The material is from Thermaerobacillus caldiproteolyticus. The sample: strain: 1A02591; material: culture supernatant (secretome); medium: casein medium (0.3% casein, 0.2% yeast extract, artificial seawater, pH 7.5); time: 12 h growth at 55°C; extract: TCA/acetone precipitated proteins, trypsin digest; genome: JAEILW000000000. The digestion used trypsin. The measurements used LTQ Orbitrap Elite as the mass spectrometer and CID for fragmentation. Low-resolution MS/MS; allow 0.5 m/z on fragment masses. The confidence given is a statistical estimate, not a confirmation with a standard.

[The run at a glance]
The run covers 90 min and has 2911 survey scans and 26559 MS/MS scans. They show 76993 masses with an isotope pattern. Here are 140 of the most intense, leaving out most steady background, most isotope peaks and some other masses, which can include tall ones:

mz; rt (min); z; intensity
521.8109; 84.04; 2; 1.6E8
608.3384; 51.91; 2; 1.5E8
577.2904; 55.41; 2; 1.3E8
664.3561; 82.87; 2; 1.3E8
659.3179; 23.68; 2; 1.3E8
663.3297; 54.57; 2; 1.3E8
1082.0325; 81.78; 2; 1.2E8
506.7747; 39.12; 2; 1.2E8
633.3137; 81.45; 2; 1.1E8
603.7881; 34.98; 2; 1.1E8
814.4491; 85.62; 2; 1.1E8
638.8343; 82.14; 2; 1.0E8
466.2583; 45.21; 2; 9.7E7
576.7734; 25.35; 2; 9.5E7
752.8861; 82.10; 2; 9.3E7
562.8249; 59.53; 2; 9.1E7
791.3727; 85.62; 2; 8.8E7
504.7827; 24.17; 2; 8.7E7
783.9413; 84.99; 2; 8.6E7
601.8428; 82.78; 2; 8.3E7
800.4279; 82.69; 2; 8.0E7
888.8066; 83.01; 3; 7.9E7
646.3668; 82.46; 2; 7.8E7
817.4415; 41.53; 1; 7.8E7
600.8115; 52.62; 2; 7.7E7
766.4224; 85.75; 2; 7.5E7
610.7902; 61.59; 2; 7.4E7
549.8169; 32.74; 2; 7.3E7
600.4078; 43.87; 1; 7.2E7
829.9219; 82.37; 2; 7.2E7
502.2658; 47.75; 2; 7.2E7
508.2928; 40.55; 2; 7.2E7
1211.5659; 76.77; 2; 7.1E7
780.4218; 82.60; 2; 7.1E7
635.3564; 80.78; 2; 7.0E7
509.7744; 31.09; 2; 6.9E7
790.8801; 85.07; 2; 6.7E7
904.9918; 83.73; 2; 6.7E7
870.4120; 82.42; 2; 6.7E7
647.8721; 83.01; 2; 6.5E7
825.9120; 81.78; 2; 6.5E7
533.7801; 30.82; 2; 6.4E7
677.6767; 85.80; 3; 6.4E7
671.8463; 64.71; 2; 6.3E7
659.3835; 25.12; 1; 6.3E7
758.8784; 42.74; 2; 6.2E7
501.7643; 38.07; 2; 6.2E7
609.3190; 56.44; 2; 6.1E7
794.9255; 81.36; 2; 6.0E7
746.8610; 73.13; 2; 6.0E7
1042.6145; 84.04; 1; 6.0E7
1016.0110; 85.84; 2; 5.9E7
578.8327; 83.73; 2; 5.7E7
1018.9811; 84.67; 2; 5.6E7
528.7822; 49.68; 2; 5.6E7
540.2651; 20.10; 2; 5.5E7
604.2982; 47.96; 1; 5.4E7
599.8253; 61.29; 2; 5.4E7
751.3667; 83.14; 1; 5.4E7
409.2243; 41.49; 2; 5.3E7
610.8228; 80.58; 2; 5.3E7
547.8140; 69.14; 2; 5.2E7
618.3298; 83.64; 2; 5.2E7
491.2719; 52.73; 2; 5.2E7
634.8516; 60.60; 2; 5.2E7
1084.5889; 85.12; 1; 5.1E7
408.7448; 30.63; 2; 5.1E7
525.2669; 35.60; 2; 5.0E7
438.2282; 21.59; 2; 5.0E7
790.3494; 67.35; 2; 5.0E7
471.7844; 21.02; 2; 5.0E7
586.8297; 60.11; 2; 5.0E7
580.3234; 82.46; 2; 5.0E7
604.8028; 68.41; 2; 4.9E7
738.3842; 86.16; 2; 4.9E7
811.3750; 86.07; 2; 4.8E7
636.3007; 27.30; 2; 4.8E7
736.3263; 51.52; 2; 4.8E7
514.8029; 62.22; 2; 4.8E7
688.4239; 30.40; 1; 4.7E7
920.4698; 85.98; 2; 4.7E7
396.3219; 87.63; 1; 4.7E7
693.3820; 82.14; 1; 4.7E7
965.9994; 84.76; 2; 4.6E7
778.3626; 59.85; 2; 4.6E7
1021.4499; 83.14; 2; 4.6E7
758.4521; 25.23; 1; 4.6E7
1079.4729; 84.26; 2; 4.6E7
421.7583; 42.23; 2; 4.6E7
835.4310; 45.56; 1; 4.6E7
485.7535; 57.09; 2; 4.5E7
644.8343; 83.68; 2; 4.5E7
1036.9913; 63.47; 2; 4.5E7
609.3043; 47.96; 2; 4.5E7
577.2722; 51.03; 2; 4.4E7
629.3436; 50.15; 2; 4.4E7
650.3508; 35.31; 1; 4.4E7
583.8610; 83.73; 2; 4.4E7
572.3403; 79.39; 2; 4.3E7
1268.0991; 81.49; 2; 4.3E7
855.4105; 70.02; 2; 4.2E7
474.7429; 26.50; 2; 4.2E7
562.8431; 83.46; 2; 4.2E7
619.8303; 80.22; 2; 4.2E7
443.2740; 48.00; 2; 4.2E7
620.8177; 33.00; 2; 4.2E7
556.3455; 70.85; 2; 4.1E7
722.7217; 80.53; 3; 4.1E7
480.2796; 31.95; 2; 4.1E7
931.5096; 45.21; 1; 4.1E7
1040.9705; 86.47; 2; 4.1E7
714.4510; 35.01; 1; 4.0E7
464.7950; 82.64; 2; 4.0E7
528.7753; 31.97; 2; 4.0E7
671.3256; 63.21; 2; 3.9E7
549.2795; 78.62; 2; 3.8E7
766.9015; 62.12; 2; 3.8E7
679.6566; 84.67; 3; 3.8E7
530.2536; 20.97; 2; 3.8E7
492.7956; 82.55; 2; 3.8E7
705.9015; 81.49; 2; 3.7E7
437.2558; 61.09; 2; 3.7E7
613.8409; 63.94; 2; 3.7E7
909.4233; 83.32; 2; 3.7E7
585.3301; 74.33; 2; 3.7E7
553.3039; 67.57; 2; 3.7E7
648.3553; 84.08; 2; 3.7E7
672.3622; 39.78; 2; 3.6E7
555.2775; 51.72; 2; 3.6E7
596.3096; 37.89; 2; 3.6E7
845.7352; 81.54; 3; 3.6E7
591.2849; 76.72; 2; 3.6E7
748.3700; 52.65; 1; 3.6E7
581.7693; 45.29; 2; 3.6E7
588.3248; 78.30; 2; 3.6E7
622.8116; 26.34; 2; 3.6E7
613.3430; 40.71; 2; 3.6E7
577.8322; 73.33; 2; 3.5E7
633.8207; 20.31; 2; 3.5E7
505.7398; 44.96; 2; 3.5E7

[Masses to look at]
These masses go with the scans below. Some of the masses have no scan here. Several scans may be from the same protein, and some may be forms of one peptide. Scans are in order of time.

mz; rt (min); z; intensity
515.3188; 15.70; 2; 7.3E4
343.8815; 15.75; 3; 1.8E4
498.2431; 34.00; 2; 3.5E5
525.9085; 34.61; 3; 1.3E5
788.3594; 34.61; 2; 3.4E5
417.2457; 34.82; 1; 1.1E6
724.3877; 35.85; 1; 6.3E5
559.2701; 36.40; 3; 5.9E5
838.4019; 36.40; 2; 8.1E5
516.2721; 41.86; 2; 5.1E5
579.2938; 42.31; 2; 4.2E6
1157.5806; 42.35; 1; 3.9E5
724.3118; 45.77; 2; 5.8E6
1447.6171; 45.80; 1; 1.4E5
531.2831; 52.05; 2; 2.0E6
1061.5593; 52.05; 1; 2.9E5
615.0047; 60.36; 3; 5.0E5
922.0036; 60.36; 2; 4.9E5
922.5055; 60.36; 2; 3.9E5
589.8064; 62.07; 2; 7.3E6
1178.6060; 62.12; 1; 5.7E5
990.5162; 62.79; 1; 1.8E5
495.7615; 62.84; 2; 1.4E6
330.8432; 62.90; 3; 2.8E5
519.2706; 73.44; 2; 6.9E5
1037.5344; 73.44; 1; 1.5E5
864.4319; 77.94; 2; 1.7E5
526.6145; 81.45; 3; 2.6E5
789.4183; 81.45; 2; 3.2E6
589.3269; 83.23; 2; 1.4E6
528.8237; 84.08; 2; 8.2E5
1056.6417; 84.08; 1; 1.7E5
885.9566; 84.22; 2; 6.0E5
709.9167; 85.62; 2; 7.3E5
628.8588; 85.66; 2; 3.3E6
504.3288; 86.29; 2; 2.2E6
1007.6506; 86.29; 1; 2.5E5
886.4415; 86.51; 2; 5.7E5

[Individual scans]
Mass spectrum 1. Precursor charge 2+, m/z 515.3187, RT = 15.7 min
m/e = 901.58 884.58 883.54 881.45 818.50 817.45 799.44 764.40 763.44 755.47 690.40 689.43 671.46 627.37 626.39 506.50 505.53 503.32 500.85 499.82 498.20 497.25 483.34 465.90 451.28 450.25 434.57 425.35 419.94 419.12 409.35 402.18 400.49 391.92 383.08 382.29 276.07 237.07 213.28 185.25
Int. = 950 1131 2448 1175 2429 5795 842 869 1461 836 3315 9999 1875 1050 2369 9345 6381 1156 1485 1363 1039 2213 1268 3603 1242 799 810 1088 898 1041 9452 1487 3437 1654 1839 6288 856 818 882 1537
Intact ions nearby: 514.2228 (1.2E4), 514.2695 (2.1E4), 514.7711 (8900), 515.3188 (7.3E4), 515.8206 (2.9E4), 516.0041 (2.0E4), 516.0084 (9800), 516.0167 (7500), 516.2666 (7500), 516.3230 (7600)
Fragment assignments: y6 = 689.43, y7++ = 409.35, p-H2O++ = 506.50, y7 = 817.45, y8++ = 465.90, y6 isotope = 690.40, b8 = 883.54, y7 isotope = 818.50, y6-H2O = 671.46, a2 = 185.25, y4 = 503.32, b8 isotope = 884.58, b2 = 213.28, y2 = 276.07, y7-H2O = 799.44
First choice: VLKGEKVEK [almost certain, 99%]
From: Ribose import binding protein RbsB (HNR31_001291, A0A7W0BXG0, Thermaerobacillus caldiproteolyticus)

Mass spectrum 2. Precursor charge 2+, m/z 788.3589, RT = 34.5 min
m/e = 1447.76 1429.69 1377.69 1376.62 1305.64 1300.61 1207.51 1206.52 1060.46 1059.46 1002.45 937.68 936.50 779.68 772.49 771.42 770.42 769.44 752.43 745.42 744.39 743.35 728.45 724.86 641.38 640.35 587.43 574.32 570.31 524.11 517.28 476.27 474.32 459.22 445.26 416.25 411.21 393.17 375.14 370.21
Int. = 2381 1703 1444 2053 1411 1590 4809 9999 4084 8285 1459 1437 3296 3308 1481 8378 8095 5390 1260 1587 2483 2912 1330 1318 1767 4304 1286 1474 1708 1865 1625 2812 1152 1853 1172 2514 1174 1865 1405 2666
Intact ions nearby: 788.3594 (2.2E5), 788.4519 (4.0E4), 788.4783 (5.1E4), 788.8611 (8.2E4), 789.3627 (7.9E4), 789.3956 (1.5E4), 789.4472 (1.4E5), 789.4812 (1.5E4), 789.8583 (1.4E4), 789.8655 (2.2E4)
Fragment assignments: y10 = 1206.52, y9 = 1059.46, y10 isotope = 1207.51, y5 = 640.35, y9 isotope = 1060.46, p-H2O++ = 779.68, b9 = 936.50, b4 = 370.21, y13 = 1447.76, y12 = 1376.62, y5 isotope = 641.38, b13 = 1429.69, b5 = 517.28, b12 = 1300.61, b6 = 574.32, y8 = 1002.45, y12 isotope = 1377.69, b9 isotope = 937.68, y11 = 1305.64, b8++ = 411.21
First choice: KAAVFGSC(cam)DSNYEK [almost certain, 99%]
From: Flavodoxin (HNR31_001519, A0A7W0BYA3, Thermaerobacillus caldiproteolyticus)

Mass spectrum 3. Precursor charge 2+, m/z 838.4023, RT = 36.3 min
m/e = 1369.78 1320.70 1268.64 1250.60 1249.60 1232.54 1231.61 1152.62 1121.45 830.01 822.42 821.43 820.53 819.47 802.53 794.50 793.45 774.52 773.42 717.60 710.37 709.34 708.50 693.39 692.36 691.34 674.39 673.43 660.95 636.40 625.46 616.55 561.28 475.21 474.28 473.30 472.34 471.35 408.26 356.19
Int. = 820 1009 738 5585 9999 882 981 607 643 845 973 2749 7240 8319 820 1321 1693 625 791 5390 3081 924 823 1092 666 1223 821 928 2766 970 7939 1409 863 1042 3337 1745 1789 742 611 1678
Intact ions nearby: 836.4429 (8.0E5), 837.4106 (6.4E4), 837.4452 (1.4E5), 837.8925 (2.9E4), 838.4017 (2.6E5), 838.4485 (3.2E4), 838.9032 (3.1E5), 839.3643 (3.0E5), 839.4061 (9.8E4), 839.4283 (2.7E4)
Fragment assignments: y10 = 1249.60, y10++ = 625.46, y10 isotope = 1250.60, y12++ = 717.60, y11++ = 660.95, b3 = 356.19, y10-H2O++ = 616.55, y5 = 693.39, y11 = 1320.70, y10-H2O = 1231.61, y6 = 822.42, b7-NH3 or y12-H2O++ = 708.50, b12 = 1369.78, b11 = 1268.64, y3 = 408.26, y9 = 1152.62
First choice: IELAPSNEERETC(cam)K [almost certain, 99%]
From: Flavodoxin (HNR31_001519, A0A7W0BYA3, Thermaerobacillus caldiproteolyticus)

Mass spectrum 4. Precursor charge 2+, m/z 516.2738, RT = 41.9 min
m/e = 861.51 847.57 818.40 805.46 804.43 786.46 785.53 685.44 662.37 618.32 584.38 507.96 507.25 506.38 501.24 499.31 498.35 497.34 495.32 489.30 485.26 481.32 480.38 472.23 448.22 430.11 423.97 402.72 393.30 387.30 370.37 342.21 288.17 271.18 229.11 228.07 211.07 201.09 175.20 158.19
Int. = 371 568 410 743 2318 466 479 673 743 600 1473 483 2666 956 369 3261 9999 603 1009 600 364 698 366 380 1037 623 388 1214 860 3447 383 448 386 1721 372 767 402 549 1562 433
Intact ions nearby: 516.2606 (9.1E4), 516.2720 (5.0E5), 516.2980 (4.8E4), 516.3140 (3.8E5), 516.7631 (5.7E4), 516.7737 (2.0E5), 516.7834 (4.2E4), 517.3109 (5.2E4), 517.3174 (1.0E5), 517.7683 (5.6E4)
Fragment assignments: p-H2O++ = 507.25, y8 = 804.43, b6 = 584.38, y4 = 448.22, b5-H2O = 495.32, b2 = 228.07, y8 isotope = 805.46, b7 = 685.44, y6 = 618.32, y2-NH3 = 201.09, b2-NH3 = 211.07, y5-H2O = 501.24
First choice: VQSVVATEQA [more likely than not, 70%]; MDRQAAIAR [less likely, 15%]; something else [less likely, 15%]
The evidence is split between these peptides.
From: Flavodoxin (HNR31_001519, A0A7W0BYA3, Thermaerobacillus caldiproteolyticus), if the peptide is right

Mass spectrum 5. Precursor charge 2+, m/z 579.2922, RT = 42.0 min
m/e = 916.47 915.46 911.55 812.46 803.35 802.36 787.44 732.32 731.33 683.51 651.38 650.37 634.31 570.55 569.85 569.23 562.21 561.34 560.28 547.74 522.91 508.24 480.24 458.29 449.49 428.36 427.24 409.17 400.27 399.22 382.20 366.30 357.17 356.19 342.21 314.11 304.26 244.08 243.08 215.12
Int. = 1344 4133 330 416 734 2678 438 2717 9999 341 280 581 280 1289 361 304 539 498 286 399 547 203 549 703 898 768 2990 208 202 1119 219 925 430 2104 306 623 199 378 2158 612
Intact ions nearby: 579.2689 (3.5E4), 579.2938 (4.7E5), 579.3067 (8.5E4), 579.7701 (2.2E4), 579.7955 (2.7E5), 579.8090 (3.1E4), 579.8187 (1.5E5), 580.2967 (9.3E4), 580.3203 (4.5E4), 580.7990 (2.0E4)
Relative to scan 3, the neutral mass is about 518.22 Da lighter. The peaks in common include that scan's b3. Moved by the same mass, divided by the ion's charge: scan 3's y6 to 304.26 (y2 here), y9 to 634.31 (y5 here), y10 to 731.33 (y6 here), y10++ to 366.30 (y6++ here), y11 to 802.36 (y7 here).
Fragment assignments: y6 = 731.33, y8 = 915.46, b4 = 427.24, y6 isotope = 732.32, y7 = 802.36, b2 = 243.08, b3 = 356.19, y8 isotope = 916.47, p-H2O++ = 570.55, a4 = 399.22, y6++ = 366.30, y8-H2O++ = 449.49, b4 isotope = 428.36, y7 isotope = 803.35, y8++ = 458.29, a2 = 215.12, y9++ = 522.91, b3 isotope = 357.17, y5 = 634.31, b4-H2O = 409.17, y2 = 304.26
First choice: IELAPSNEER [almost certain, 99%]
From: Flavodoxin (HNR31_001519, A0A7W0BYA3, Thermaerobacillus caldiproteolyticus)

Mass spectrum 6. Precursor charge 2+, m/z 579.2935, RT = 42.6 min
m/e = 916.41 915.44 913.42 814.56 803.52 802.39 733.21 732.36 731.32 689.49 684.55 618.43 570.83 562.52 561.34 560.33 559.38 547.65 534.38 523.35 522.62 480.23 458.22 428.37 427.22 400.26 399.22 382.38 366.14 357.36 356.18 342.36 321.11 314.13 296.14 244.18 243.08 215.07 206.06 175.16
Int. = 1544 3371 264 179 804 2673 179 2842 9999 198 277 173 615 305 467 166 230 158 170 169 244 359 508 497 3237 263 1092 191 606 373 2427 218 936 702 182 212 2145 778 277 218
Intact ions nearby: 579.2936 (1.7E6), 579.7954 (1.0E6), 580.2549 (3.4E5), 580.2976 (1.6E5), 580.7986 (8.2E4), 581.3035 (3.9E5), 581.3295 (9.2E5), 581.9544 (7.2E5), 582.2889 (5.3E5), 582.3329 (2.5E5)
Same precursor as scan 5. Recurring here: scan 5's b2, b3, b4, y6, y6++, y7, y8 and y8++.
Fragment assignments: y6 = 731.32, y8 = 915.44, b4 = 427.22, y6 isotope = 732.36, y7 = 802.39, b3 = 356.18, b2 = 243.08, y8 isotope = 916.41, a4 = 399.22, y7 isotope = 803.52, a2 = 215.07, y6++ = 366.14, y8++ = 458.22, b4 isotope = 428.37, b3 isotope = 357.36, y1 = 175.16
First choice: IELAPSNEER [almost certain, 99%]
From: Flavodoxin (HNR31_001519, A0A7W0BYA3, Thermaerobacillus caldiproteolyticus)

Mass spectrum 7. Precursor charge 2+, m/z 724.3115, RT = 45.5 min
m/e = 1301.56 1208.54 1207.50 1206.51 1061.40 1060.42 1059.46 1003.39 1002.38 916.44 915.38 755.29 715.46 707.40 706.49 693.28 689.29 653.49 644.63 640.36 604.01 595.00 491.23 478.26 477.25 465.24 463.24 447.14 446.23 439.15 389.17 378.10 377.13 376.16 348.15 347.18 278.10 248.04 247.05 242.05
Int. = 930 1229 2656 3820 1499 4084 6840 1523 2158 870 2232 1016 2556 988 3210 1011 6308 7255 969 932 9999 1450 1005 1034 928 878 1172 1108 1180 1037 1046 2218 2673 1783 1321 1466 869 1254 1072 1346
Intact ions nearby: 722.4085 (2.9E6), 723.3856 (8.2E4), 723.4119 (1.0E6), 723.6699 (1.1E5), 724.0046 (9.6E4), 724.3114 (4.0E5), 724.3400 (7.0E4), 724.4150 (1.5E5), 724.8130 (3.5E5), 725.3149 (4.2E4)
Compared with scan 2, the neutral mass is about 128.09 Da lighter. Shared peaks include scan 2's y5, y8, y9 and y10. Moved by the same mass: that scan's b4 to 242.05 (b3 here), b5 to 389.17 (b4 here), b6 to 446.23 (b5 here), b13 to 1301.56 (b12 here).
Fragment assignments: y10++ = 604.01, y11++ = 653.49, y9 = 1059.46, y9 isotope = 1060.42, y10 = 1206.51, y10 isotope = 1207.50, p-H2O++ = 715.46, y7 = 915.38, y8 = 1002.38, y8 isotope = 1003.39, b3 = 242.05, b5 = 446.23, b4 = 389.17, y3 = 439.15, y6 = 755.29, b7 = 693.28, y5 = 640.36, b12 = 1301.56, y7 isotope = 916.44
First choice: AAVFGSC(cam)DSNYEK [almost certain, 99%]
From: Flavodoxin (HNR31_001519, A0A7W0BYA3, Thermaerobacillus caldiproteolyticus)

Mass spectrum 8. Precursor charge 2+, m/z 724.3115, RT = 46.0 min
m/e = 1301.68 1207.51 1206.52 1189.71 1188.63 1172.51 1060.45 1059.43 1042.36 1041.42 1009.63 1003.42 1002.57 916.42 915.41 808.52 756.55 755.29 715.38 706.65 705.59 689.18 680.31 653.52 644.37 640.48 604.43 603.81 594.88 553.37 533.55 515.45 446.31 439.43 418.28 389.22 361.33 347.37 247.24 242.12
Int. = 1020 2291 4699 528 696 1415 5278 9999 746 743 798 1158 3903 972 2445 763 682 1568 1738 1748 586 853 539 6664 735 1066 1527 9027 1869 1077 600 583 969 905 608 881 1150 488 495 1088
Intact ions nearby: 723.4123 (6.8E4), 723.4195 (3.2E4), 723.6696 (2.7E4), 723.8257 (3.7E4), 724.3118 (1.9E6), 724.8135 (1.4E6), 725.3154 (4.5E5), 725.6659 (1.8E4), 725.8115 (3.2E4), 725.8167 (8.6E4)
The same precursor as scan 7. The peaks in common include scan 7's y5, y6, y7, y8, y9, y10, y10++ and y11++.
Fragment assignments: y9 = 1059.43, y10++ = 603.81, y11++ = 653.52, y9 isotope = 1060.45, y10 = 1206.52, y8 = 1002.57, y7 = 915.41, y10 isotope = 1207.51, y10-H2O++ = 594.88, p-H2O++ = 715.38, y6 = 755.29, b11 = 1172.51, y8 isotope = 1003.42, a4 = 361.33, b3 = 242.12, y4 = 553.37, y5 = 640.48, b12 = 1301.68, y7 isotope = 916.42, b5 = 446.31, y3 = 439.43, b4 = 389.22, y12++ = 689.18, b10 = 1009.63, b8 = 808.52, y9-NH3 = 1042.36, y9-H2O = 1041.42, y11-H2O++ = 644.37, y10-H2O = 1188.63, a5 = 418.28, b6 = 533.55, b6-H2O = 515.45, y10-H2O isotope = 1189.71
First choice: AAVFGSC(cam)DSNYEK [almost certain, 99%]
From: Flavodoxin (HNR31_001519, A0A7W0BYA3, Thermaerobacillus caldiproteolyticus)

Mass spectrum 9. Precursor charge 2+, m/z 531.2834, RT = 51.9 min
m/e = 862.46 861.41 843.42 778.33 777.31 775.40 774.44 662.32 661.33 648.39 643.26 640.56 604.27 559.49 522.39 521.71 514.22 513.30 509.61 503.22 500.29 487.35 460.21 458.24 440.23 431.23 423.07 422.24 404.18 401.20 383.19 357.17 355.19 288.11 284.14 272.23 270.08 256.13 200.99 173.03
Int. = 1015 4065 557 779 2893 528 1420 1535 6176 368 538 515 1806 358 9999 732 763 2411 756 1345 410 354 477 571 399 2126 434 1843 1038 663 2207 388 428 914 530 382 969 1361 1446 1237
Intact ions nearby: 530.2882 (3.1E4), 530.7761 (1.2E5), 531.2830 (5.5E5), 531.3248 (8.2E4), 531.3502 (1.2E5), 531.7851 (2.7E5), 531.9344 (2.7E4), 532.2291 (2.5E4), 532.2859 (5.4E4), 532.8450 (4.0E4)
Fragment assignments: p-H2O++ = 522.39, y6 = 661.33, y8 = 861.41, b4-H2O = 383.19, y8++ = 431.23, y8-H2O++ = 422.24, y5 = 604.27, y6 isotope = 662.32, b2 = 200.99, y7 = 774.44, y4 = 503.22, a2 = 173.03, y3 = 404.18, y8 isotope = 862.46, b3-H2O = 270.08, b3 = 288.11, b4 = 401.20, b5 = 458.24, y8-H2O = 843.42, y6-H2O = 643.26, y7 isotope = 775.40, b5-H2O = 440.23
First choice: SLSLGTVNDR [almost certain, 99%]
From: Stage II sporulation protein B (HNR31_000411, A0A7V9Z416, Thermaerobacillus caldiproteolyticus)

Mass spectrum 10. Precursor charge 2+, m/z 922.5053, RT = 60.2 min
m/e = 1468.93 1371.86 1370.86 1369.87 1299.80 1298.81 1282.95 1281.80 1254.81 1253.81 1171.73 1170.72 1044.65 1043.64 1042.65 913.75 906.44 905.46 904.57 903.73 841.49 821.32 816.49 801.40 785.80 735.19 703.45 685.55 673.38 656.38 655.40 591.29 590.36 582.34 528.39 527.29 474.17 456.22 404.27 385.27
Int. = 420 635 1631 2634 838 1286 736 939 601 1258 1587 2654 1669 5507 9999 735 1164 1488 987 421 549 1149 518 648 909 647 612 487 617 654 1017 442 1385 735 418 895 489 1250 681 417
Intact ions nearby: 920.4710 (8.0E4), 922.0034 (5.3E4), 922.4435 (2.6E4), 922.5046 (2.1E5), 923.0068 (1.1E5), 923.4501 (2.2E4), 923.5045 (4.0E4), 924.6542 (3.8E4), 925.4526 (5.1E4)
Fragment assignments: y10 = 1042.65, y10 isotope = 1043.64, y11 = 1170.72, y13 = 1369.87, y13 isotope = 1370.86, y11 isotope = 1171.73, y6 = 590.36, y12 = 1298.81, b12 = 1253.81, b5-H2O = 456.22, y16++ = 821.32, b7-H2O = 655.40, y12-NH3 = 1281.80, y15++ = 785.80, b6-H2O = 527.29, y12 isotope = 1299.80, y12-NH3 isotope = 1282.95, y4 = 404.27, b8 = 801.40, y14++ = 735.19, b7 = 673.38, y7 = 703.45, b12 isotope = 1254.81, y8 = 816.49, b5 = 474.17, y6 isotope = 591.29, y14 = 1468.93, b6-H2O isotope = 528.39
First choice: MAATVAQKPELIGESAVK at M+1 [almost certain, 99%]
From: Ribose import binding protein RbsB (HNR31_001291, A0A7W0BXG0, Thermaerobacillus caldiproteolyticus)

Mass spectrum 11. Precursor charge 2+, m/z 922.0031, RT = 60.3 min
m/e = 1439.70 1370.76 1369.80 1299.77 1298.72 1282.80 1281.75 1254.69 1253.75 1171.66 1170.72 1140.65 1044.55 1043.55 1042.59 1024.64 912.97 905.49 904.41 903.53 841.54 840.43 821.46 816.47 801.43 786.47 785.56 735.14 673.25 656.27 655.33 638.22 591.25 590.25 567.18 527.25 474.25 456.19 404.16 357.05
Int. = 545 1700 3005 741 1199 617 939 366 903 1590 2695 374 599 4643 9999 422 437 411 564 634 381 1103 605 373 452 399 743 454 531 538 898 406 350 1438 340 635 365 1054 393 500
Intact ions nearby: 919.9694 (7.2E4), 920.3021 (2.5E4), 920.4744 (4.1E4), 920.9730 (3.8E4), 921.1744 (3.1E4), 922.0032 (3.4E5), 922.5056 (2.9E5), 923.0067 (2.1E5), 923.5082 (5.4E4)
Fragment assignments: y10 = 1042.59, y10 isotope = 1043.55, y13 = 1369.80, y11 = 1170.72, y13 isotope = 1370.76, y11 isotope = 1171.66, y6 = 590.25, y12 = 1298.72, b17-NH3++ or b17-H2O++ = 840.43, b5-H2O = 456.19, y12-NH3 = 1281.75, b12 = 1253.75, b7-H2O = 655.33, y15++ = 785.56, y12 isotope = 1299.77, b6-H2O = 527.25, b14 = 1439.70, b7 = 673.25, b4-H2O = 357.05, y14++ = 735.14, b8 = 801.43, p-H2O++ = 912.97, y10-H2O = 1024.64, y4 = 404.16, b11 = 1140.65, y8 = 816.47, b12 isotope = 1254.69, b5 = 474.25, y6 isotope = 591.25
First choice: MAATVAQKPELIGESAVK [almost certain, 99%]
From: Ribose import binding protein RbsB (HNR31_001291, A0A7W0BXG0, Thermaerobacillus caldiproteolyticus)

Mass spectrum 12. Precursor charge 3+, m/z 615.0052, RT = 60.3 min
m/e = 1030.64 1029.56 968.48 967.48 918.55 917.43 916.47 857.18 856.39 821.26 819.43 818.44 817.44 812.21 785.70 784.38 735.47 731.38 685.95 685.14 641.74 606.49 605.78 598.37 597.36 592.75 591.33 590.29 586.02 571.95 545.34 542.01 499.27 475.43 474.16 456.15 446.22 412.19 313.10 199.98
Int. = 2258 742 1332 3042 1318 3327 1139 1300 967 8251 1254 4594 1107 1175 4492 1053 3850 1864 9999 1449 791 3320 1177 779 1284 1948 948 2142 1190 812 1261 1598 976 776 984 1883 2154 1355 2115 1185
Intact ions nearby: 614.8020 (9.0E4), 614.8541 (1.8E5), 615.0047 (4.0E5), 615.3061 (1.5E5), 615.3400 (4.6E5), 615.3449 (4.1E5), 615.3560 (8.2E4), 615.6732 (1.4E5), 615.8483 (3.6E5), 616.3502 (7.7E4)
Same neutral mass as scan 11, in a different charge state and at about the same time. Shared peaks include that scan's b5, y6 and y15++.
Fragment assignments: y16++ = 821.26, y15++ = 785.70, a5 = 446.22, y6 = 590.29, b5-H2O = 456.15, b6 = 545.34, y11++ = 586.02, b8-NH3 = 784.38, b5 = 474.16, y17++ = 856.39, y6 isotope = 591.33, y12-NH3++ = 641.74
First choice: MAATVAQKPELIGESAVK [highly likely, 90%]
From: Ribose import binding protein RbsB (HNR31_001291, A0A7W0BXG0, Thermaerobacillus caldiproteolyticus)

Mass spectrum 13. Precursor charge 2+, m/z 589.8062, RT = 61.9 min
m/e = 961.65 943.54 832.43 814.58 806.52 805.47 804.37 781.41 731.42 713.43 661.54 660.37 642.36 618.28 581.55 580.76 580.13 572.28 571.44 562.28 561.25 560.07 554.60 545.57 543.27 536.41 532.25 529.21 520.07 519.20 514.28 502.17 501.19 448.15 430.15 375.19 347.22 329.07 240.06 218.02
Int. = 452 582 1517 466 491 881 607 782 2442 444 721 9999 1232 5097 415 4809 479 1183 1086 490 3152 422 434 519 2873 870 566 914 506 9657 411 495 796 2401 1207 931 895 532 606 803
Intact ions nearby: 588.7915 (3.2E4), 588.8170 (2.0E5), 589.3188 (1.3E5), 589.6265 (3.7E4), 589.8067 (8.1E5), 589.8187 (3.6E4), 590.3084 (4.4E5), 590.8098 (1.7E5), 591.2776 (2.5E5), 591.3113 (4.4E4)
Fragment assignments: b6 = 660.37, y5 = 519.20, y6 = 618.28, p-H2O++ = 580.76, b5 = 561.25, b5-H2O = 543.27, b7 = 731.42, y4 = 448.15, b8 = 832.43, b6-H2O = 642.36, y4-H2O = 430.15, b3 = 375.19, a3 or y3 = 347.22, y2 = 218.02, y5-H2O = 501.19, b6 isotope = 661.54, y8 = 804.37, b9-H2O = 943.54, y3-H2O = 329.07, y5 isotope = 520.07, b5 isotope = 562.28, b7-H2O = 713.43
First choice: FVQSVVATEQA [almost certain, 99%]
From: Flavodoxin (HNR31_001519, A0A7W0BYA3, Thermaerobacillus caldiproteolyticus)

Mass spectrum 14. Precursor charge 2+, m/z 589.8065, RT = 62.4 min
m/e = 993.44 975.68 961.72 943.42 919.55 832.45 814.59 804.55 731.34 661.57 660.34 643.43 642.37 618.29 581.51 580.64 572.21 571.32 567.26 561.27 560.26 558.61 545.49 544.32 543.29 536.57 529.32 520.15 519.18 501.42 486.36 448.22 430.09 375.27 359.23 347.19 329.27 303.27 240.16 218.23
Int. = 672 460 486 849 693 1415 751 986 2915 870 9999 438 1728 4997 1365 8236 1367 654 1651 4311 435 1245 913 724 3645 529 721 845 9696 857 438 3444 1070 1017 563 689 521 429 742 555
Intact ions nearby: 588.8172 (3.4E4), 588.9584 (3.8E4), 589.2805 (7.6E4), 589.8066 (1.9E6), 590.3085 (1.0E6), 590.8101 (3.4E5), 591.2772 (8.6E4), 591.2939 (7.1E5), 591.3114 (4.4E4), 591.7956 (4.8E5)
Same precursor as scan 13. Shared peaks include scan 13's b5, b6, b7, b8, y2, y4, y5 and y6.
Fragment assignments: b6 = 660.34, y5 = 519.18, p-H2O++ = 580.64, y6 = 618.29, b5 = 561.27, b5-H2O = 543.29, y4 = 448.22, b7 = 731.34, b6-H2O = 642.37, b8 = 832.45, y4-H2O = 430.09, b3 = 375.27, b9-H2O = 943.42, y5 isotope = 520.15, y2 = 218.23, y3-H2O = 329.27
First choice: FVQSVVATEQA [almost certain, 99%]
From: Flavodoxin (HNR31_001519, A0A7W0BYA3, Thermaerobacillus caldiproteolyticus)

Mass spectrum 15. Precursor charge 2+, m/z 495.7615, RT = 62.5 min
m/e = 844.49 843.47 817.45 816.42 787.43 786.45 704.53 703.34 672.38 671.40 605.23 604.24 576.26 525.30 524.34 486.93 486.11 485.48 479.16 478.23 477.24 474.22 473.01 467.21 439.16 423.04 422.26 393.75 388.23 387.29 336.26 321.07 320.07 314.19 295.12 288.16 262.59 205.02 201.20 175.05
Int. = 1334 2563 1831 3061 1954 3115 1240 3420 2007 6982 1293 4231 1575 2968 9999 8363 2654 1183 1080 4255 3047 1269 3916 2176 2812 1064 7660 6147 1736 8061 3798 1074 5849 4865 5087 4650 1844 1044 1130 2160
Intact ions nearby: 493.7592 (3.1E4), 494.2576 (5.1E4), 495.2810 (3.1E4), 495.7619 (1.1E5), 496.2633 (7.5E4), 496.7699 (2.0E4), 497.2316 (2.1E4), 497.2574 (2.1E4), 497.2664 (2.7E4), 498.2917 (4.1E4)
Fragment assignments: y4 = 524.34, p-H2O++ = 486.93, y3 = 387.29, y7++ = 422.26, y5 = 671.40, y6++ = 393.75, b3 = 320.07, y2 = 288.16, b5 = 604.24, y5++ = 336.26, b6 = 703.34, y6 = 786.45, b7 = 816.42, y4 isotope = 525.30, a4 = 439.16, y7 = 843.47, b4 = 467.21, y1 = 175.05, y5 isotope = 672.38, y6 isotope = 787.43, y4++ = 262.59, b7 isotope = 817.45, y3 isotope = 388.23, a5 = 576.26, y7 isotope = 844.49, b5 isotope = 605.23, b6 isotope = 704.53, b2 = 205.02
First choice: FGDFHVIR [almost certain, 99%]
From: N-acetylmuramoyl-L-alanine amidase (HNR31_000367, A0A7V9Z456, Thermaerobacillus caldiproteolyticus)

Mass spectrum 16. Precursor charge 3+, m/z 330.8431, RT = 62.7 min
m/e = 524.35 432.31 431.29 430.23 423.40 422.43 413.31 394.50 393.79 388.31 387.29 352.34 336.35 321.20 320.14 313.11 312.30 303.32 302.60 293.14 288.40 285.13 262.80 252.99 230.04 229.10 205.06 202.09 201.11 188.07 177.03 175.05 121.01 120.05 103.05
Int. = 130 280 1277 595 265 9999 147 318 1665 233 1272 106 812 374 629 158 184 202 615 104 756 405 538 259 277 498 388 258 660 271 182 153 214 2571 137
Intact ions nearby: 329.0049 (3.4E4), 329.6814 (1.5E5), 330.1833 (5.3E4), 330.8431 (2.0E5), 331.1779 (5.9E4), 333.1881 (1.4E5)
The same neutral mass as scan 15, at another charge and at about the same time. Recurring here: scan 15's b2, b3, y2, y3, y4, y5++, y6++ and y7++.
Fragment assignments: y7++ = 422.43, immonium F = 120.05, y6++ = 393.79, y3 = 387.29, y5++ = 336.35, y2 = 288.40, b3 = 320.14, b5++ = 302.60, b2 = 205.06, y3 isotope = 388.31, y4 = 524.35
First choice: FGDFHVIR [almost certain, 99%]
From: N-acetylmuramoyl-L-alanine amidase (HNR31_000367, A0A7V9Z456, Thermaerobacillus caldiproteolyticus)

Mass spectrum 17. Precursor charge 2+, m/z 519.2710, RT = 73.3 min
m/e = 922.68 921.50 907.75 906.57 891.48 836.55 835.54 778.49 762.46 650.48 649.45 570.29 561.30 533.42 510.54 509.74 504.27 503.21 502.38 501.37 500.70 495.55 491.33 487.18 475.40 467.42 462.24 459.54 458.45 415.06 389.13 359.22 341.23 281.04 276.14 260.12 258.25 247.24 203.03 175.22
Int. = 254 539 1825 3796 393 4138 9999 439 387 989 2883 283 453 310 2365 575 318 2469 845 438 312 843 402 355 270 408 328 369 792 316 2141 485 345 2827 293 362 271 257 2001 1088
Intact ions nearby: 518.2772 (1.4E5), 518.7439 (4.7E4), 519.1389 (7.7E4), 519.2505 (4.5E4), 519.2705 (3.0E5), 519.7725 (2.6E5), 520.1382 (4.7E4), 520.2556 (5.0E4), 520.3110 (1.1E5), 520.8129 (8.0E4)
Fragment assignments: y7 = 835.54, y7 isotope = 836.55, y8 = 906.57, y5 = 649.45, p-H2O++ = 510.54, b4 = 389.13, b2 = 203.03, y8 isotope = 907.75, a2 = 175.22, y5 isotope = 650.48, y4 = 502.38, y6 = 778.49, b8 = 891.48, b7 = 762.46, b3 = 260.12, y2 = 276.14, y2-H2O = 258.25
First choice: MAGEFLIEK [almost certain, 99%]
From: Ribose import binding protein RbsB (HNR31_001291, A0A7W0BXG0, Thermaerobacillus caldiproteolyticus)

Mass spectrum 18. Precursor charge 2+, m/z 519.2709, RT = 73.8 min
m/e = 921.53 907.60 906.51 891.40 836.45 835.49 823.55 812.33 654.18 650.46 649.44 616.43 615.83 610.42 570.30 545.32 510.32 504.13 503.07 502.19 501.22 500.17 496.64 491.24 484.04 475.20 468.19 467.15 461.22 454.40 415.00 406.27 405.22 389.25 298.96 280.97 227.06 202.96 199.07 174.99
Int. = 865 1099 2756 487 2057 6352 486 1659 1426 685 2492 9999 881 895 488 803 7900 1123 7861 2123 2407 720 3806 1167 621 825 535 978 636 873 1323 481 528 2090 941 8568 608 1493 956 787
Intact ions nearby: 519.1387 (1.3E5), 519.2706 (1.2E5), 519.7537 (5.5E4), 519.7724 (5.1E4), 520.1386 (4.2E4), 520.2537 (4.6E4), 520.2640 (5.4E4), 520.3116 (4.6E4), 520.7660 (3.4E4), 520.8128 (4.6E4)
Same precursor as scan 17. The peaks in common include scan 17's b2, b8, y7 and y8.
Fragment assignments: p-H2O++ = 510.32, y7 = 835.49, y8 = 906.51, y5 or b6 = 649.44, y3 or b4 = 389.25, y7 isotope = 836.45, b2 = 202.96, y8 isotope = 907.60, a2 = 174.99, b8 = 891.40
First choice: MAGEFLIEK [almost certain, 99%]
From: Ribose import binding protein RbsB (HNR31_001291, A0A7W0BXG0, Thermaerobacillus caldiproteolyticus)

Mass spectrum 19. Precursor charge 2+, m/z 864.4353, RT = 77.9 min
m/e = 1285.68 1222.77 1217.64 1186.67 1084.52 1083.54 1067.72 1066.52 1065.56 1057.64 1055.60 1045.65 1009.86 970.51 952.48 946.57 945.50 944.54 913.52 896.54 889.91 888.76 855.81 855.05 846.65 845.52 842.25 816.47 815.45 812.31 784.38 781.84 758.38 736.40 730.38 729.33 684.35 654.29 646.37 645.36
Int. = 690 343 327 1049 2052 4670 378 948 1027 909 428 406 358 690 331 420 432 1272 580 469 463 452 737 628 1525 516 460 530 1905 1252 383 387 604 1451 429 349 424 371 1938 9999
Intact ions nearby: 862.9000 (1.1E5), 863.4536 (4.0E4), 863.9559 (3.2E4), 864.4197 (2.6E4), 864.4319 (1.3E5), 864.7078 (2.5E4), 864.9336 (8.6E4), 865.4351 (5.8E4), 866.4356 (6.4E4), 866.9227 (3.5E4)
Fragment assignments: y7 = 645.36, b11 = 1083.54, b11 isotope = 1084.52, y7 isotope = 646.37, y9 = 815.45, y10 = 944.54, y12 = 1186.67, b11-H2O = 1065.56, y11 = 1057.64, b10 = 970.51, y13 = 1285.68, y8 = 758.38, b9 = 913.52, y9 isotope = 816.47, b9-NH3 = 896.54, y10 isotope = 945.50, a11 = 1055.60, b8 = 784.38, b7-NH3 = 654.29, b10-H2O = 952.48
First choice: DGGNVVELEGIPGSSAAR [highly likely, 90%]
From: Ribose import binding protein RbsB (HNR31_001291, A0A7W0BXG0, Thermaerobacillus caldiproteolyticus)

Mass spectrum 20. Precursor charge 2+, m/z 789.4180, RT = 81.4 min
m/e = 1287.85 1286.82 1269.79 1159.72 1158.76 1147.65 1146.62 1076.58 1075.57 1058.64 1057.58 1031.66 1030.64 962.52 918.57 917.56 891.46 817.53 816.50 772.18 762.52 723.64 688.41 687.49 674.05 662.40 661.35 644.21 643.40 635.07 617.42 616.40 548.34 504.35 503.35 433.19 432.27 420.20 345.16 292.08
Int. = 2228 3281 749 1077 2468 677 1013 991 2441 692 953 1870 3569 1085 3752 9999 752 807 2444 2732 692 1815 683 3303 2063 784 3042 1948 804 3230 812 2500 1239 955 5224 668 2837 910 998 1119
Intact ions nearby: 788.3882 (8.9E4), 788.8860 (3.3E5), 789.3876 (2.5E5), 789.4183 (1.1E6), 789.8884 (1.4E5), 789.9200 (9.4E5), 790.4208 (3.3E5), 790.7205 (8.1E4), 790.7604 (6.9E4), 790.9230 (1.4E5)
Fragment assignments: y9 = 917.56, y5 = 503.35, y9 isotope = 918.57, y10 = 1030.64, y7 = 687.49, y12 = 1286.82, y12-H2O++ = 635.07, b5 = 661.35, y4 = 432.27, y6 = 616.40, y11 = 1158.76, y8 = 816.50, b9 = 1075.57, y12 isotope = 1287.85, b5-NH3 or y12++ = 644.21, y10 isotope = 1031.66, b4 = 548.34, b2 = 292.08, b8 = 962.52, y11 isotope = 1159.72, b10 = 1146.62, y3 = 345.16, b9 isotope = 1076.58, y5 isotope = 504.35, b9-H2O = 1057.58, b3 = 420.20, y6 isotope = 617.42, y8 isotope = 817.53, b5-H2O = 643.40, b5 isotope = 662.40, b7 = 891.46, y12-NH3 = 1269.79, b6 = 762.52, y7 isotope = 688.41, b10 isotope = 1147.65, y4 isotope = 433.19
First choice: YQQQITEAIASGLR [almost certain, 99%]
From: N-acetylmuramoyl-L-alanine amidase (HNR31_000367, A0A7V9Z456, Thermaerobacillus caldiproteolyticus)

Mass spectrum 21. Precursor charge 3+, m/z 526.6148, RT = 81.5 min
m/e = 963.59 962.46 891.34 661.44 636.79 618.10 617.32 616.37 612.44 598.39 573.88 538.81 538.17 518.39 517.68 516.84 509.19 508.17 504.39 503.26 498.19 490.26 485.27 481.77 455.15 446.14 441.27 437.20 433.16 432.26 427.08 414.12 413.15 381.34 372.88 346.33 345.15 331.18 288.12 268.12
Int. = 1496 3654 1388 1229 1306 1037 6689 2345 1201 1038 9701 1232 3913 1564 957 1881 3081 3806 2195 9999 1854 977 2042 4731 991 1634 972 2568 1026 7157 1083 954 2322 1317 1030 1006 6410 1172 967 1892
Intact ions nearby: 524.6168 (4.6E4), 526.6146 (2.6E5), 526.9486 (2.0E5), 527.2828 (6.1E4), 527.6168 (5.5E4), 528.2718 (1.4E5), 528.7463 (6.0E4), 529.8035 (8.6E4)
The same neutral mass as scan 20, at another charge and at about the same time. Shared peaks include scan 20's b5, b7, b8, y3, y4, y5 and y6.
Fragment assignments: y5 = 503.26, b10++ = 573.88, y4 = 432.26, b11++ = 617.32, y3 = 345.15, b8++ = 481.77, b9++ = 538.17, b8 = 962.46, b7-H2O++ = 437.20, y6 = 616.37, y5 isotope = 504.39, y5-H2O = 485.27, b7++ = 446.14, b8 isotope = 963.59, b7 = 891.34, b12-H2O++ = 636.79, b5 = 661.44, y6-H2O = 598.39, y4 isotope = 433.16, y2 = 288.12
First choice: YQQQITEAIASGLR [almost certain, 99%]
From: N-acetylmuramoyl-L-alanine amidase (HNR31_000367, A0A7V9Z456, Thermaerobacillus caldiproteolyticus)

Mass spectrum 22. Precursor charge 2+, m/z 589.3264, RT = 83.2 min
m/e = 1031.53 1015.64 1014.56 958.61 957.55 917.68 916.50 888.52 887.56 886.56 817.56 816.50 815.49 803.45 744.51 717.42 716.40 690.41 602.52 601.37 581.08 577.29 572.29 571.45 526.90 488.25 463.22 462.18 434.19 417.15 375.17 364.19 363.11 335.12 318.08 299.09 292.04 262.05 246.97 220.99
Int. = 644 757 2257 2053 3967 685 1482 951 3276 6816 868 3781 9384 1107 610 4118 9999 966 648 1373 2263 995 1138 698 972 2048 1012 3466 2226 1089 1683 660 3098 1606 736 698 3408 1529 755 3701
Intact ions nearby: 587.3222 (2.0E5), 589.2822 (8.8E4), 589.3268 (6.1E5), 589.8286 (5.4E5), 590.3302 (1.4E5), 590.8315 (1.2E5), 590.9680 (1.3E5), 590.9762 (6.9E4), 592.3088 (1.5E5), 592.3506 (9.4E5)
Fragment assignments: y6 = 716.40, y7 = 815.49, y8 = 886.56, y6 isotope = 717.42, y9 = 957.55, y7 isotope = 816.50, b2 = 220.99, b5 = 462.18, b3 = 292.04, y8 isotope = 887.56, b4 = 363.11, p-NH3++ = 581.08, y10 = 1014.56, a5 = 434.19, y9 isotope = 958.61, y4 = 488.25, y3 = 375.17, a4 = 335.12, y2 = 262.05, b9 = 916.50, y5 = 601.37, b8 = 803.45, b5 isotope = 463.22, b6 = 577.29, b7 = 690.41, y10 isotope = 1015.64, b9 isotope = 917.68, b4 isotope = 364.19, y5 isotope = 602.52, b10 = 1031.53
First choice: YGAAVDILIDK [almost certain, 99%]
From: Flavodoxin (HNR31_001519, A0A7W0BYA3, Thermaerobacillus caldiproteolyticus)

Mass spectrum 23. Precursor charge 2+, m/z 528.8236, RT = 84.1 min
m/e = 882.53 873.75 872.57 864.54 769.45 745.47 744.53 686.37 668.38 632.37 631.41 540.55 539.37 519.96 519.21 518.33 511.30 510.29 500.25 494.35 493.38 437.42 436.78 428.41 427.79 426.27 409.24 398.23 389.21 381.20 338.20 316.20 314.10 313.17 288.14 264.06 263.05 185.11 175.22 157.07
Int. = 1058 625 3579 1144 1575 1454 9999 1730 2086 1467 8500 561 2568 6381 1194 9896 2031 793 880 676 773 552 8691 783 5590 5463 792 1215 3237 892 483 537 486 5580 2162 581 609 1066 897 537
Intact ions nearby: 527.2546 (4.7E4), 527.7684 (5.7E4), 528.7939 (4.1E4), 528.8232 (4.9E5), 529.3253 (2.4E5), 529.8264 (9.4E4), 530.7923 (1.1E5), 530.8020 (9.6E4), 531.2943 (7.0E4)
Fragment assignments: y6 = 744.53, y4 = 518.33, y7++ = 436.78, y5 = 631.41, p-H2O++ = 519.96, b3 = 313.17, b4 = 426.27, y7 = 872.57, y3 = 389.21, b5 = 539.37, y2 = 288.14, b6 = 668.38, b7 = 769.45, y5 isotope = 632.37, y6 isotope = 745.47, a4 = 398.23, y4 isotope = 519.21, b8-H2O = 864.54, b2 = 185.11, b8 = 882.53, y1 = 175.22, y4-H2O = 500.25, b4-NH3 = 409.24, y8++ = 493.38, y7 isotope = 873.75, b5 isotope = 540.55, y5++ = 316.20
First choice: ALQILETIR [almost certain, 99%]
From: Phosphoesterase RecJ-like protein (HNR31_000550, A0A7V9Z4A1, Thermaerobacillus caldiproteolyticus)

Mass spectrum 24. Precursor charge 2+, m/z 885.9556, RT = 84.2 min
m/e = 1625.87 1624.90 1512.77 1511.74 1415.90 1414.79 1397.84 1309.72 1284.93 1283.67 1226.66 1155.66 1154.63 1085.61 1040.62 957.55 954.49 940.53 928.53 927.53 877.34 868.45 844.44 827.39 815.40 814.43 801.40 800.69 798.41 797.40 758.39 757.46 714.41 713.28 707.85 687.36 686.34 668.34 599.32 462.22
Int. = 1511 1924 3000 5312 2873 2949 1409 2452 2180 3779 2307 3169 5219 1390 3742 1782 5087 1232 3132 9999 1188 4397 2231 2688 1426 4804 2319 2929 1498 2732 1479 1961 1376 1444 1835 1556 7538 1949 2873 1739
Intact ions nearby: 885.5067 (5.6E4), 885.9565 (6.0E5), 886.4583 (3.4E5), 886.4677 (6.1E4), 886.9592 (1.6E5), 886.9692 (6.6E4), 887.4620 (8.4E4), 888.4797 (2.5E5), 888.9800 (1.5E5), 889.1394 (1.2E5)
Fragment assignments: y8 = 927.53, y6 = 686.34, b14 = 1511.74, y10 = 1154.63, y7 = 814.43, y11 = 1283.67, y9 = 1040.62, y10 isotope = 1155.66, y8 isotope = 928.53, b14 isotope = 1512.77, y12 = 1414.79, y5 or b6-H2O = 599.32, y12 isotope = 1415.90, y7-NH3 = 797.40, b8-NH3 = 827.39, b12 = 1309.72, y14++ = 801.40, b8 = 844.44, y13++ = 757.46, y6-H2O = 668.34, b15 = 1624.90, y12++ = 707.85, b9 = 957.55, y4 = 462.22, y6 isotope = 687.36, b15 isotope = 1625.87, y7-NH3 isotope = 798.41, b7-H2O = 713.28, y7 isotope = 815.40, b10 = 1085.61, b9-NH3 = 940.53
First choice: GLSVMENILQSHSDIK [almost certain, 99%]
From: Ribose import binding protein RbsB (HNR31_001291, A0A7W0BXG0, Thermaerobacillus caldiproteolyticus)

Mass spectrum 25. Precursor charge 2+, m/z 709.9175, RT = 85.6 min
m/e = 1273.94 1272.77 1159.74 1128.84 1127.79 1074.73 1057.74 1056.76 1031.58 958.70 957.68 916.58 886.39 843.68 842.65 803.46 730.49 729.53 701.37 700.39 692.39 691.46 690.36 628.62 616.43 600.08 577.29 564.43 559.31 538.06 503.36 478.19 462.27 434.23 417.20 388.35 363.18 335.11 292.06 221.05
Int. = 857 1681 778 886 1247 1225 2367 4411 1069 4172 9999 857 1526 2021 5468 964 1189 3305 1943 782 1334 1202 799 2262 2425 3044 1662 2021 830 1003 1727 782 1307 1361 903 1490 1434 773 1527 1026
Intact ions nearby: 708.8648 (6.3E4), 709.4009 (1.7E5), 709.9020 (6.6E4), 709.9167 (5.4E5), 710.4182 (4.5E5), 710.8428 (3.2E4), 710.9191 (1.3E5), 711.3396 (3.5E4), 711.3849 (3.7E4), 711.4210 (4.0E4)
Relative to scan 22, the neutral mass is about 241.18 Da heavier. The peaks in common include that scan's b3, b4, b5, b6, b7, b8, b9 and b10. Shifted by that mass: scan 22's y2 to 503.36 (y4 here), y3 to 616.43 (y5 here), y4 to 729.53 (y6 here), y5 to 842.65 (y7 here), y6 to 957.68 (y8 here).
Fragment assignments: y8 = 957.68, y7 = 842.65, y9 = 1056.76, y8 isotope = 958.70, y6 = 729.53, y11++ = 600.08, y5 = 616.43, y9 isotope = 1057.74, y12++ = 628.62, y10++ = 564.43, y7 isotope = 843.68, y4 = 503.36, b12 = 1272.77, b6 = 577.29, b3 = 292.06, y3 = 388.35, b4 = 363.18, a5 = 434.23, b5 = 462.27, y10 = 1127.79, y6 isotope = 730.49, b10 = 1031.58, b2 = 221.05, b8 = 803.46, y10 isotope = 1128.84, b9 = 916.58, b12 isotope = 1273.94, b6-H2O = 559.31, b7 = 690.36, b11 = 1159.74, a4 = 335.11
First choice: YGAAVDILIDKLK [almost certain, 99%]
From: Flavodoxin (HNR31_001519, A0A7W0BYA3, Thermaerobacillus caldiproteolyticus)

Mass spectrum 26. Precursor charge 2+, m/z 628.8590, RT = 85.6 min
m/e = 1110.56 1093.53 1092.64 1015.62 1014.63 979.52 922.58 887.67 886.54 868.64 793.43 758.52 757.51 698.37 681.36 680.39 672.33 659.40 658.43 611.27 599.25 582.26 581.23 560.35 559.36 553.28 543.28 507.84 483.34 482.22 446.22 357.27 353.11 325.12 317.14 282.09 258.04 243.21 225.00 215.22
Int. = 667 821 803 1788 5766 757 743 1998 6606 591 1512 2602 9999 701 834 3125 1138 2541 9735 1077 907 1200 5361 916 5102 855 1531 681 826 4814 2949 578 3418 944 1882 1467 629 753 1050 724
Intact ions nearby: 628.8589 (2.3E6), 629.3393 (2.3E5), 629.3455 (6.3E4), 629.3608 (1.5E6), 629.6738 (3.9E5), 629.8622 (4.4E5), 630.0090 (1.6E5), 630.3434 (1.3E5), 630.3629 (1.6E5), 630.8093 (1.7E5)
Fragment assignments: y7 = 757.51, y6 = 658.43, y8 = 886.54, y10 = 1014.63, b6-H2O = 581.23, y5 = 559.36, b5-H2O = 482.22, b4-H2O = 353.11, b7-H2O = 680.39, y4 = 446.22, y7 isotope = 758.52, y6 isotope = 659.40, y8 isotope = 887.67, y3 = 317.14, y10 isotope = 1015.62, b8-H2O = 793.43, b3-H2O = 282.09, b6-H2O isotope = 582.26, b2-H2O = 225.00, y5 isotope = 560.35, b6 = 599.25, b7-H2O isotope = 681.36, b5-H2O isotope = 483.34, b11-H2O = 1092.64, b10-H2O = 979.52, b9-H2O = 922.58, a2 = 215.22, b7 = 698.37, y10++ = 507.84, y8-H2O = 868.64
First choice: EIGAEVVLEGLK [almost certain, 99%]
From: Flavodoxin (HNR31_001519, A0A7W0BYA3, Thermaerobacillus caldiproteolyticus)

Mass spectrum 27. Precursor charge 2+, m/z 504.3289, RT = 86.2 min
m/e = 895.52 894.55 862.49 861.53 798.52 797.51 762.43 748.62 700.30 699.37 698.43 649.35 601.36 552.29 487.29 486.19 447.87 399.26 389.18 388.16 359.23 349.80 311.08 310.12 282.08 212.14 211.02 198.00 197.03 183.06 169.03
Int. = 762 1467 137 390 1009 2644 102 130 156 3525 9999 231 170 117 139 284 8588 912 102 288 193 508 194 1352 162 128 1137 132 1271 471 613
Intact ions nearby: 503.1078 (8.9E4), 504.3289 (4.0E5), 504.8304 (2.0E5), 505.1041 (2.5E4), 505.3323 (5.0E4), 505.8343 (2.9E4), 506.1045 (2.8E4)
Fragment assignments: y6 = 698.43, y8++ = 447.87, y6 isotope = 699.37, y7 = 797.51, y8 = 894.55, b3 = 310.12, b2 = 211.02, y7 isotope = 798.52, y7++ = 399.26, y8 isotope = 895.52, y6++ = 349.80, a2 = 183.06, b8 = 861.53, b6 = 649.35, y3 = 359.23, b8 isotope = 862.49, b7 = 762.43
First choice: IPVPLELVK [almost certain, 99%]
From: Ribose import binding protein RbsB (HNR31_001291, A0A7W0BXG0, Thermaerobacillus caldiproteolyticus)

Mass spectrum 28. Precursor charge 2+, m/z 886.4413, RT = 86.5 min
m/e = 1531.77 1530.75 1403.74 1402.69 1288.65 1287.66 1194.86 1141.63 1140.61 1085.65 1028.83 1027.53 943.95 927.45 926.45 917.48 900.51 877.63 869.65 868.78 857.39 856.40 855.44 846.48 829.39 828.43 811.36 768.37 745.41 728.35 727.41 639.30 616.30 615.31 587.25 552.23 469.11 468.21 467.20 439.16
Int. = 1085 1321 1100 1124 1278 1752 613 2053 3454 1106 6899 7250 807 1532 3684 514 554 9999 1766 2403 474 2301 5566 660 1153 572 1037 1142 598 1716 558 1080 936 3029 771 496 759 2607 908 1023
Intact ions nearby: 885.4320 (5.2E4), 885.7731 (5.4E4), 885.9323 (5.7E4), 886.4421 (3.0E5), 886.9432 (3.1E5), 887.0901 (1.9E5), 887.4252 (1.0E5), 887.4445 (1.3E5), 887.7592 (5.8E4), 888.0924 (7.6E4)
Fragment assignments: p-H2O++ = 877.63, y9 = 1027.53, y7 = 855.44, y8 = 926.45, y10 = 1140.61, b5-NH3 = 615.31, b4-NH3 = 468.21, y7 isotope = 856.40, y10 isotope = 1141.63, y11 = 1287.66, b6-NH3 = 728.35, y8 isotope = 927.45, y13 = 1530.75, y11 isotope = 1288.65, b7-NH3 = 829.39, y6 = 768.37, y12 = 1402.69, y12 isotope = 1403.74, y13 isotope = 1531.77, y5 = 639.30, y3 = 439.16, b5-NH3 isotope = 616.30, b4-H2O = 467.20, b4-NH3 isotope = 469.11, b7 = 846.48, b6 = 745.41, b7-H2O = 828.43, b6-H2O = 727.41, b8-NH3 = 900.51, b8 = 917.48, y4 = 552.23
First choice: QLQDFLTASESLYEK [almost certain, 99%]
From: Stage II sporulation protein B (HNR31_000411, A0A7V9Z416, Thermaerobacillus caldiproteolyticus)

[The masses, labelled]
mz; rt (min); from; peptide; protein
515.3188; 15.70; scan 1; VLKGEKVEK; Ribose import binding protein RbsB (A0A7W0BXG0)
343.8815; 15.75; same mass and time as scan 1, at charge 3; VLKGEKVEK; Ribose import binding protein RbsB (A0A7W0BXG0)
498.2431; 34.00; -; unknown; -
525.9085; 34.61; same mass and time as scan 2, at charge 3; KAAVFGSC(cam)DSNYEK; Flavodoxin (A0A7W0BYA3)
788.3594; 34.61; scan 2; KAAVFGSC(cam)DSNYEK; Flavodoxin (A0A7W0BYA3)
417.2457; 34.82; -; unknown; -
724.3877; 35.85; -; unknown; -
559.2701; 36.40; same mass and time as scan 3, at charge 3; IELAPSNEERETC(cam)K; Flavodoxin (A0A7W0BYA3)
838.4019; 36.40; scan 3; IELAPSNEERETC(cam)K; Flavodoxin (A0A7W0BYA3)
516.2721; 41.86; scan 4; VQSVVATEQA (uncertain); Flavodoxin (A0A7W0BYA3), if the peptide is right
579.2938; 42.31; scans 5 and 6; IELAPSNEER; Flavodoxin (A0A7W0BYA3)
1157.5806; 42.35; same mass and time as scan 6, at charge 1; IELAPSNEER; Flavodoxin (A0A7W0BYA3)
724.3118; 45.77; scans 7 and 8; AAVFGSC(cam)DSNYEK; Flavodoxin (A0A7W0BYA3)
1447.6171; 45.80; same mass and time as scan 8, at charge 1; AAVFGSC(cam)DSNYEK; Flavodoxin (A0A7W0BYA3)
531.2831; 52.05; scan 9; SLSLGTVNDR; Stage II sporulation protein B (A0A7V9Z416)
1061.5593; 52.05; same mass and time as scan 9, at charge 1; SLSLGTVNDR; Stage II sporulation protein B (A0A7V9Z416)
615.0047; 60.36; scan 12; MAATVAQKPELIGESAVK; Ribose import binding protein RbsB (A0A7W0BXG0)
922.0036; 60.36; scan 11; MAATVAQKPELIGESAVK; Ribose import binding protein RbsB (A0A7W0BXG0)
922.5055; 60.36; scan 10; MAATVAQKPELIGESAVK at M+1; Ribose import binding protein RbsB (A0A7W0BXG0)
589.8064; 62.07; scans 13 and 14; FVQSVVATEQA; Flavodoxin (A0A7W0BYA3)
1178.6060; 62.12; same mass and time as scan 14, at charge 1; FVQSVVATEQA; Flavodoxin (A0A7W0BYA3)
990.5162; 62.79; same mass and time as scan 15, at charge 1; FGDFHVIR; N-acetylmuramoyl-L-alanine amidase (A0A7V9Z456)
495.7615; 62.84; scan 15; FGDFHVIR; N-acetylmuramoyl-L-alanine amidase (A0A7V9Z456)
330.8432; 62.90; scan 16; FGDFHVIR; N-acetylmuramoyl-L-alanine amidase (A0A7V9Z456)
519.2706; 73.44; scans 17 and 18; MAGEFLIEK; Ribose import binding protein RbsB (A0A7W0BXG0)
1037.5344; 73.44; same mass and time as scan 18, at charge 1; MAGEFLIEK; Ribose import binding protein RbsB (A0A7W0BXG0)
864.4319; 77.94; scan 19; DGGNVVELEGIPGSSAAR; Ribose import binding protein RbsB (A0A7W0BXG0)
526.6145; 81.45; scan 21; YQQQITEAIASGLR; N-acetylmuramoyl-L-alanine amidase (A0A7V9Z456)
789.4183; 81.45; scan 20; YQQQITEAIASGLR; N-acetylmuramoyl-L-alanine amidase (A0A7V9Z456)
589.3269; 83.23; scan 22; YGAAVDILIDK; Flavodoxin (A0A7W0BYA3)
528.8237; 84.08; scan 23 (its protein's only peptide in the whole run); ALQILETIR; Phosphoesterase RecJ-like protein (A0A7V9Z4A1) (rests on one peptide)
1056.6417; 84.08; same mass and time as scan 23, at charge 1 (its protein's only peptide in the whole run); ALQILETIR; Phosphoesterase RecJ-like protein (A0A7V9Z4A1) (rests on one peptide)
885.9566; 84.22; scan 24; GLSVMENILQSHSDIK; Ribose import binding protein RbsB (A0A7W0BXG0)
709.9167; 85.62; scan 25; YGAAVDILIDKLK; Flavodoxin (A0A7W0BYA3)
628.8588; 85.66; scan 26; EIGAEVVLEGLK; Flavodoxin (A0A7W0BYA3)
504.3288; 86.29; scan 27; IPVPLELVK; Ribose import binding protein RbsB (A0A7W0BXG0)
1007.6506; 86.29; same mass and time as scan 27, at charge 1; IPVPLELVK; Ribose import binding protein RbsB (A0A7W0BXG0)
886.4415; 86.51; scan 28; QLQDFLTASESLYEK; Stage II sporulation protein B (A0A7V9Z416)

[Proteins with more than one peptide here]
- Scans 1, 10, 11, 12, 17, 18, 19, 24 and 27: 6 peptides of Ribose import binding protein RbsB (HNR31_001291, A0A7W0BXG0, Thermaerobacillus caldiproteolyticus). These scans cover residues 152-160, 163-180, 211-226, 271-288, 293-301 and 303-311 of its 313 residues.
- Scans 2, 3, 5, 6, 7, 8, 13, 14, 22, 25 and 26: 8 peptides of Flavodoxin (HNR31_001519, A0A7W0BYA3, Thermaerobacillus caldiproteolyticus). These scans cover residues 84-136 and 142-152 of its 152 residues. Scan 4 may belong here too.
- Scans 9 and 28: 2 peptides of Stage II sporulation protein B (HNR31_000411, A0A7V9Z416, Thermaerobacillus caldiproteolyticus). These scans cover residues 209-233 of its 317 residues.
- Scans 15, 16, 20 and 21: 2 peptides of N-acetylmuramoyl-L-alanine amidase (HNR31_000367, A0A7V9Z456, Thermaerobacillus caldiproteolyticus). These scans cover residues 422-429 and 457-470 of its 474 residues.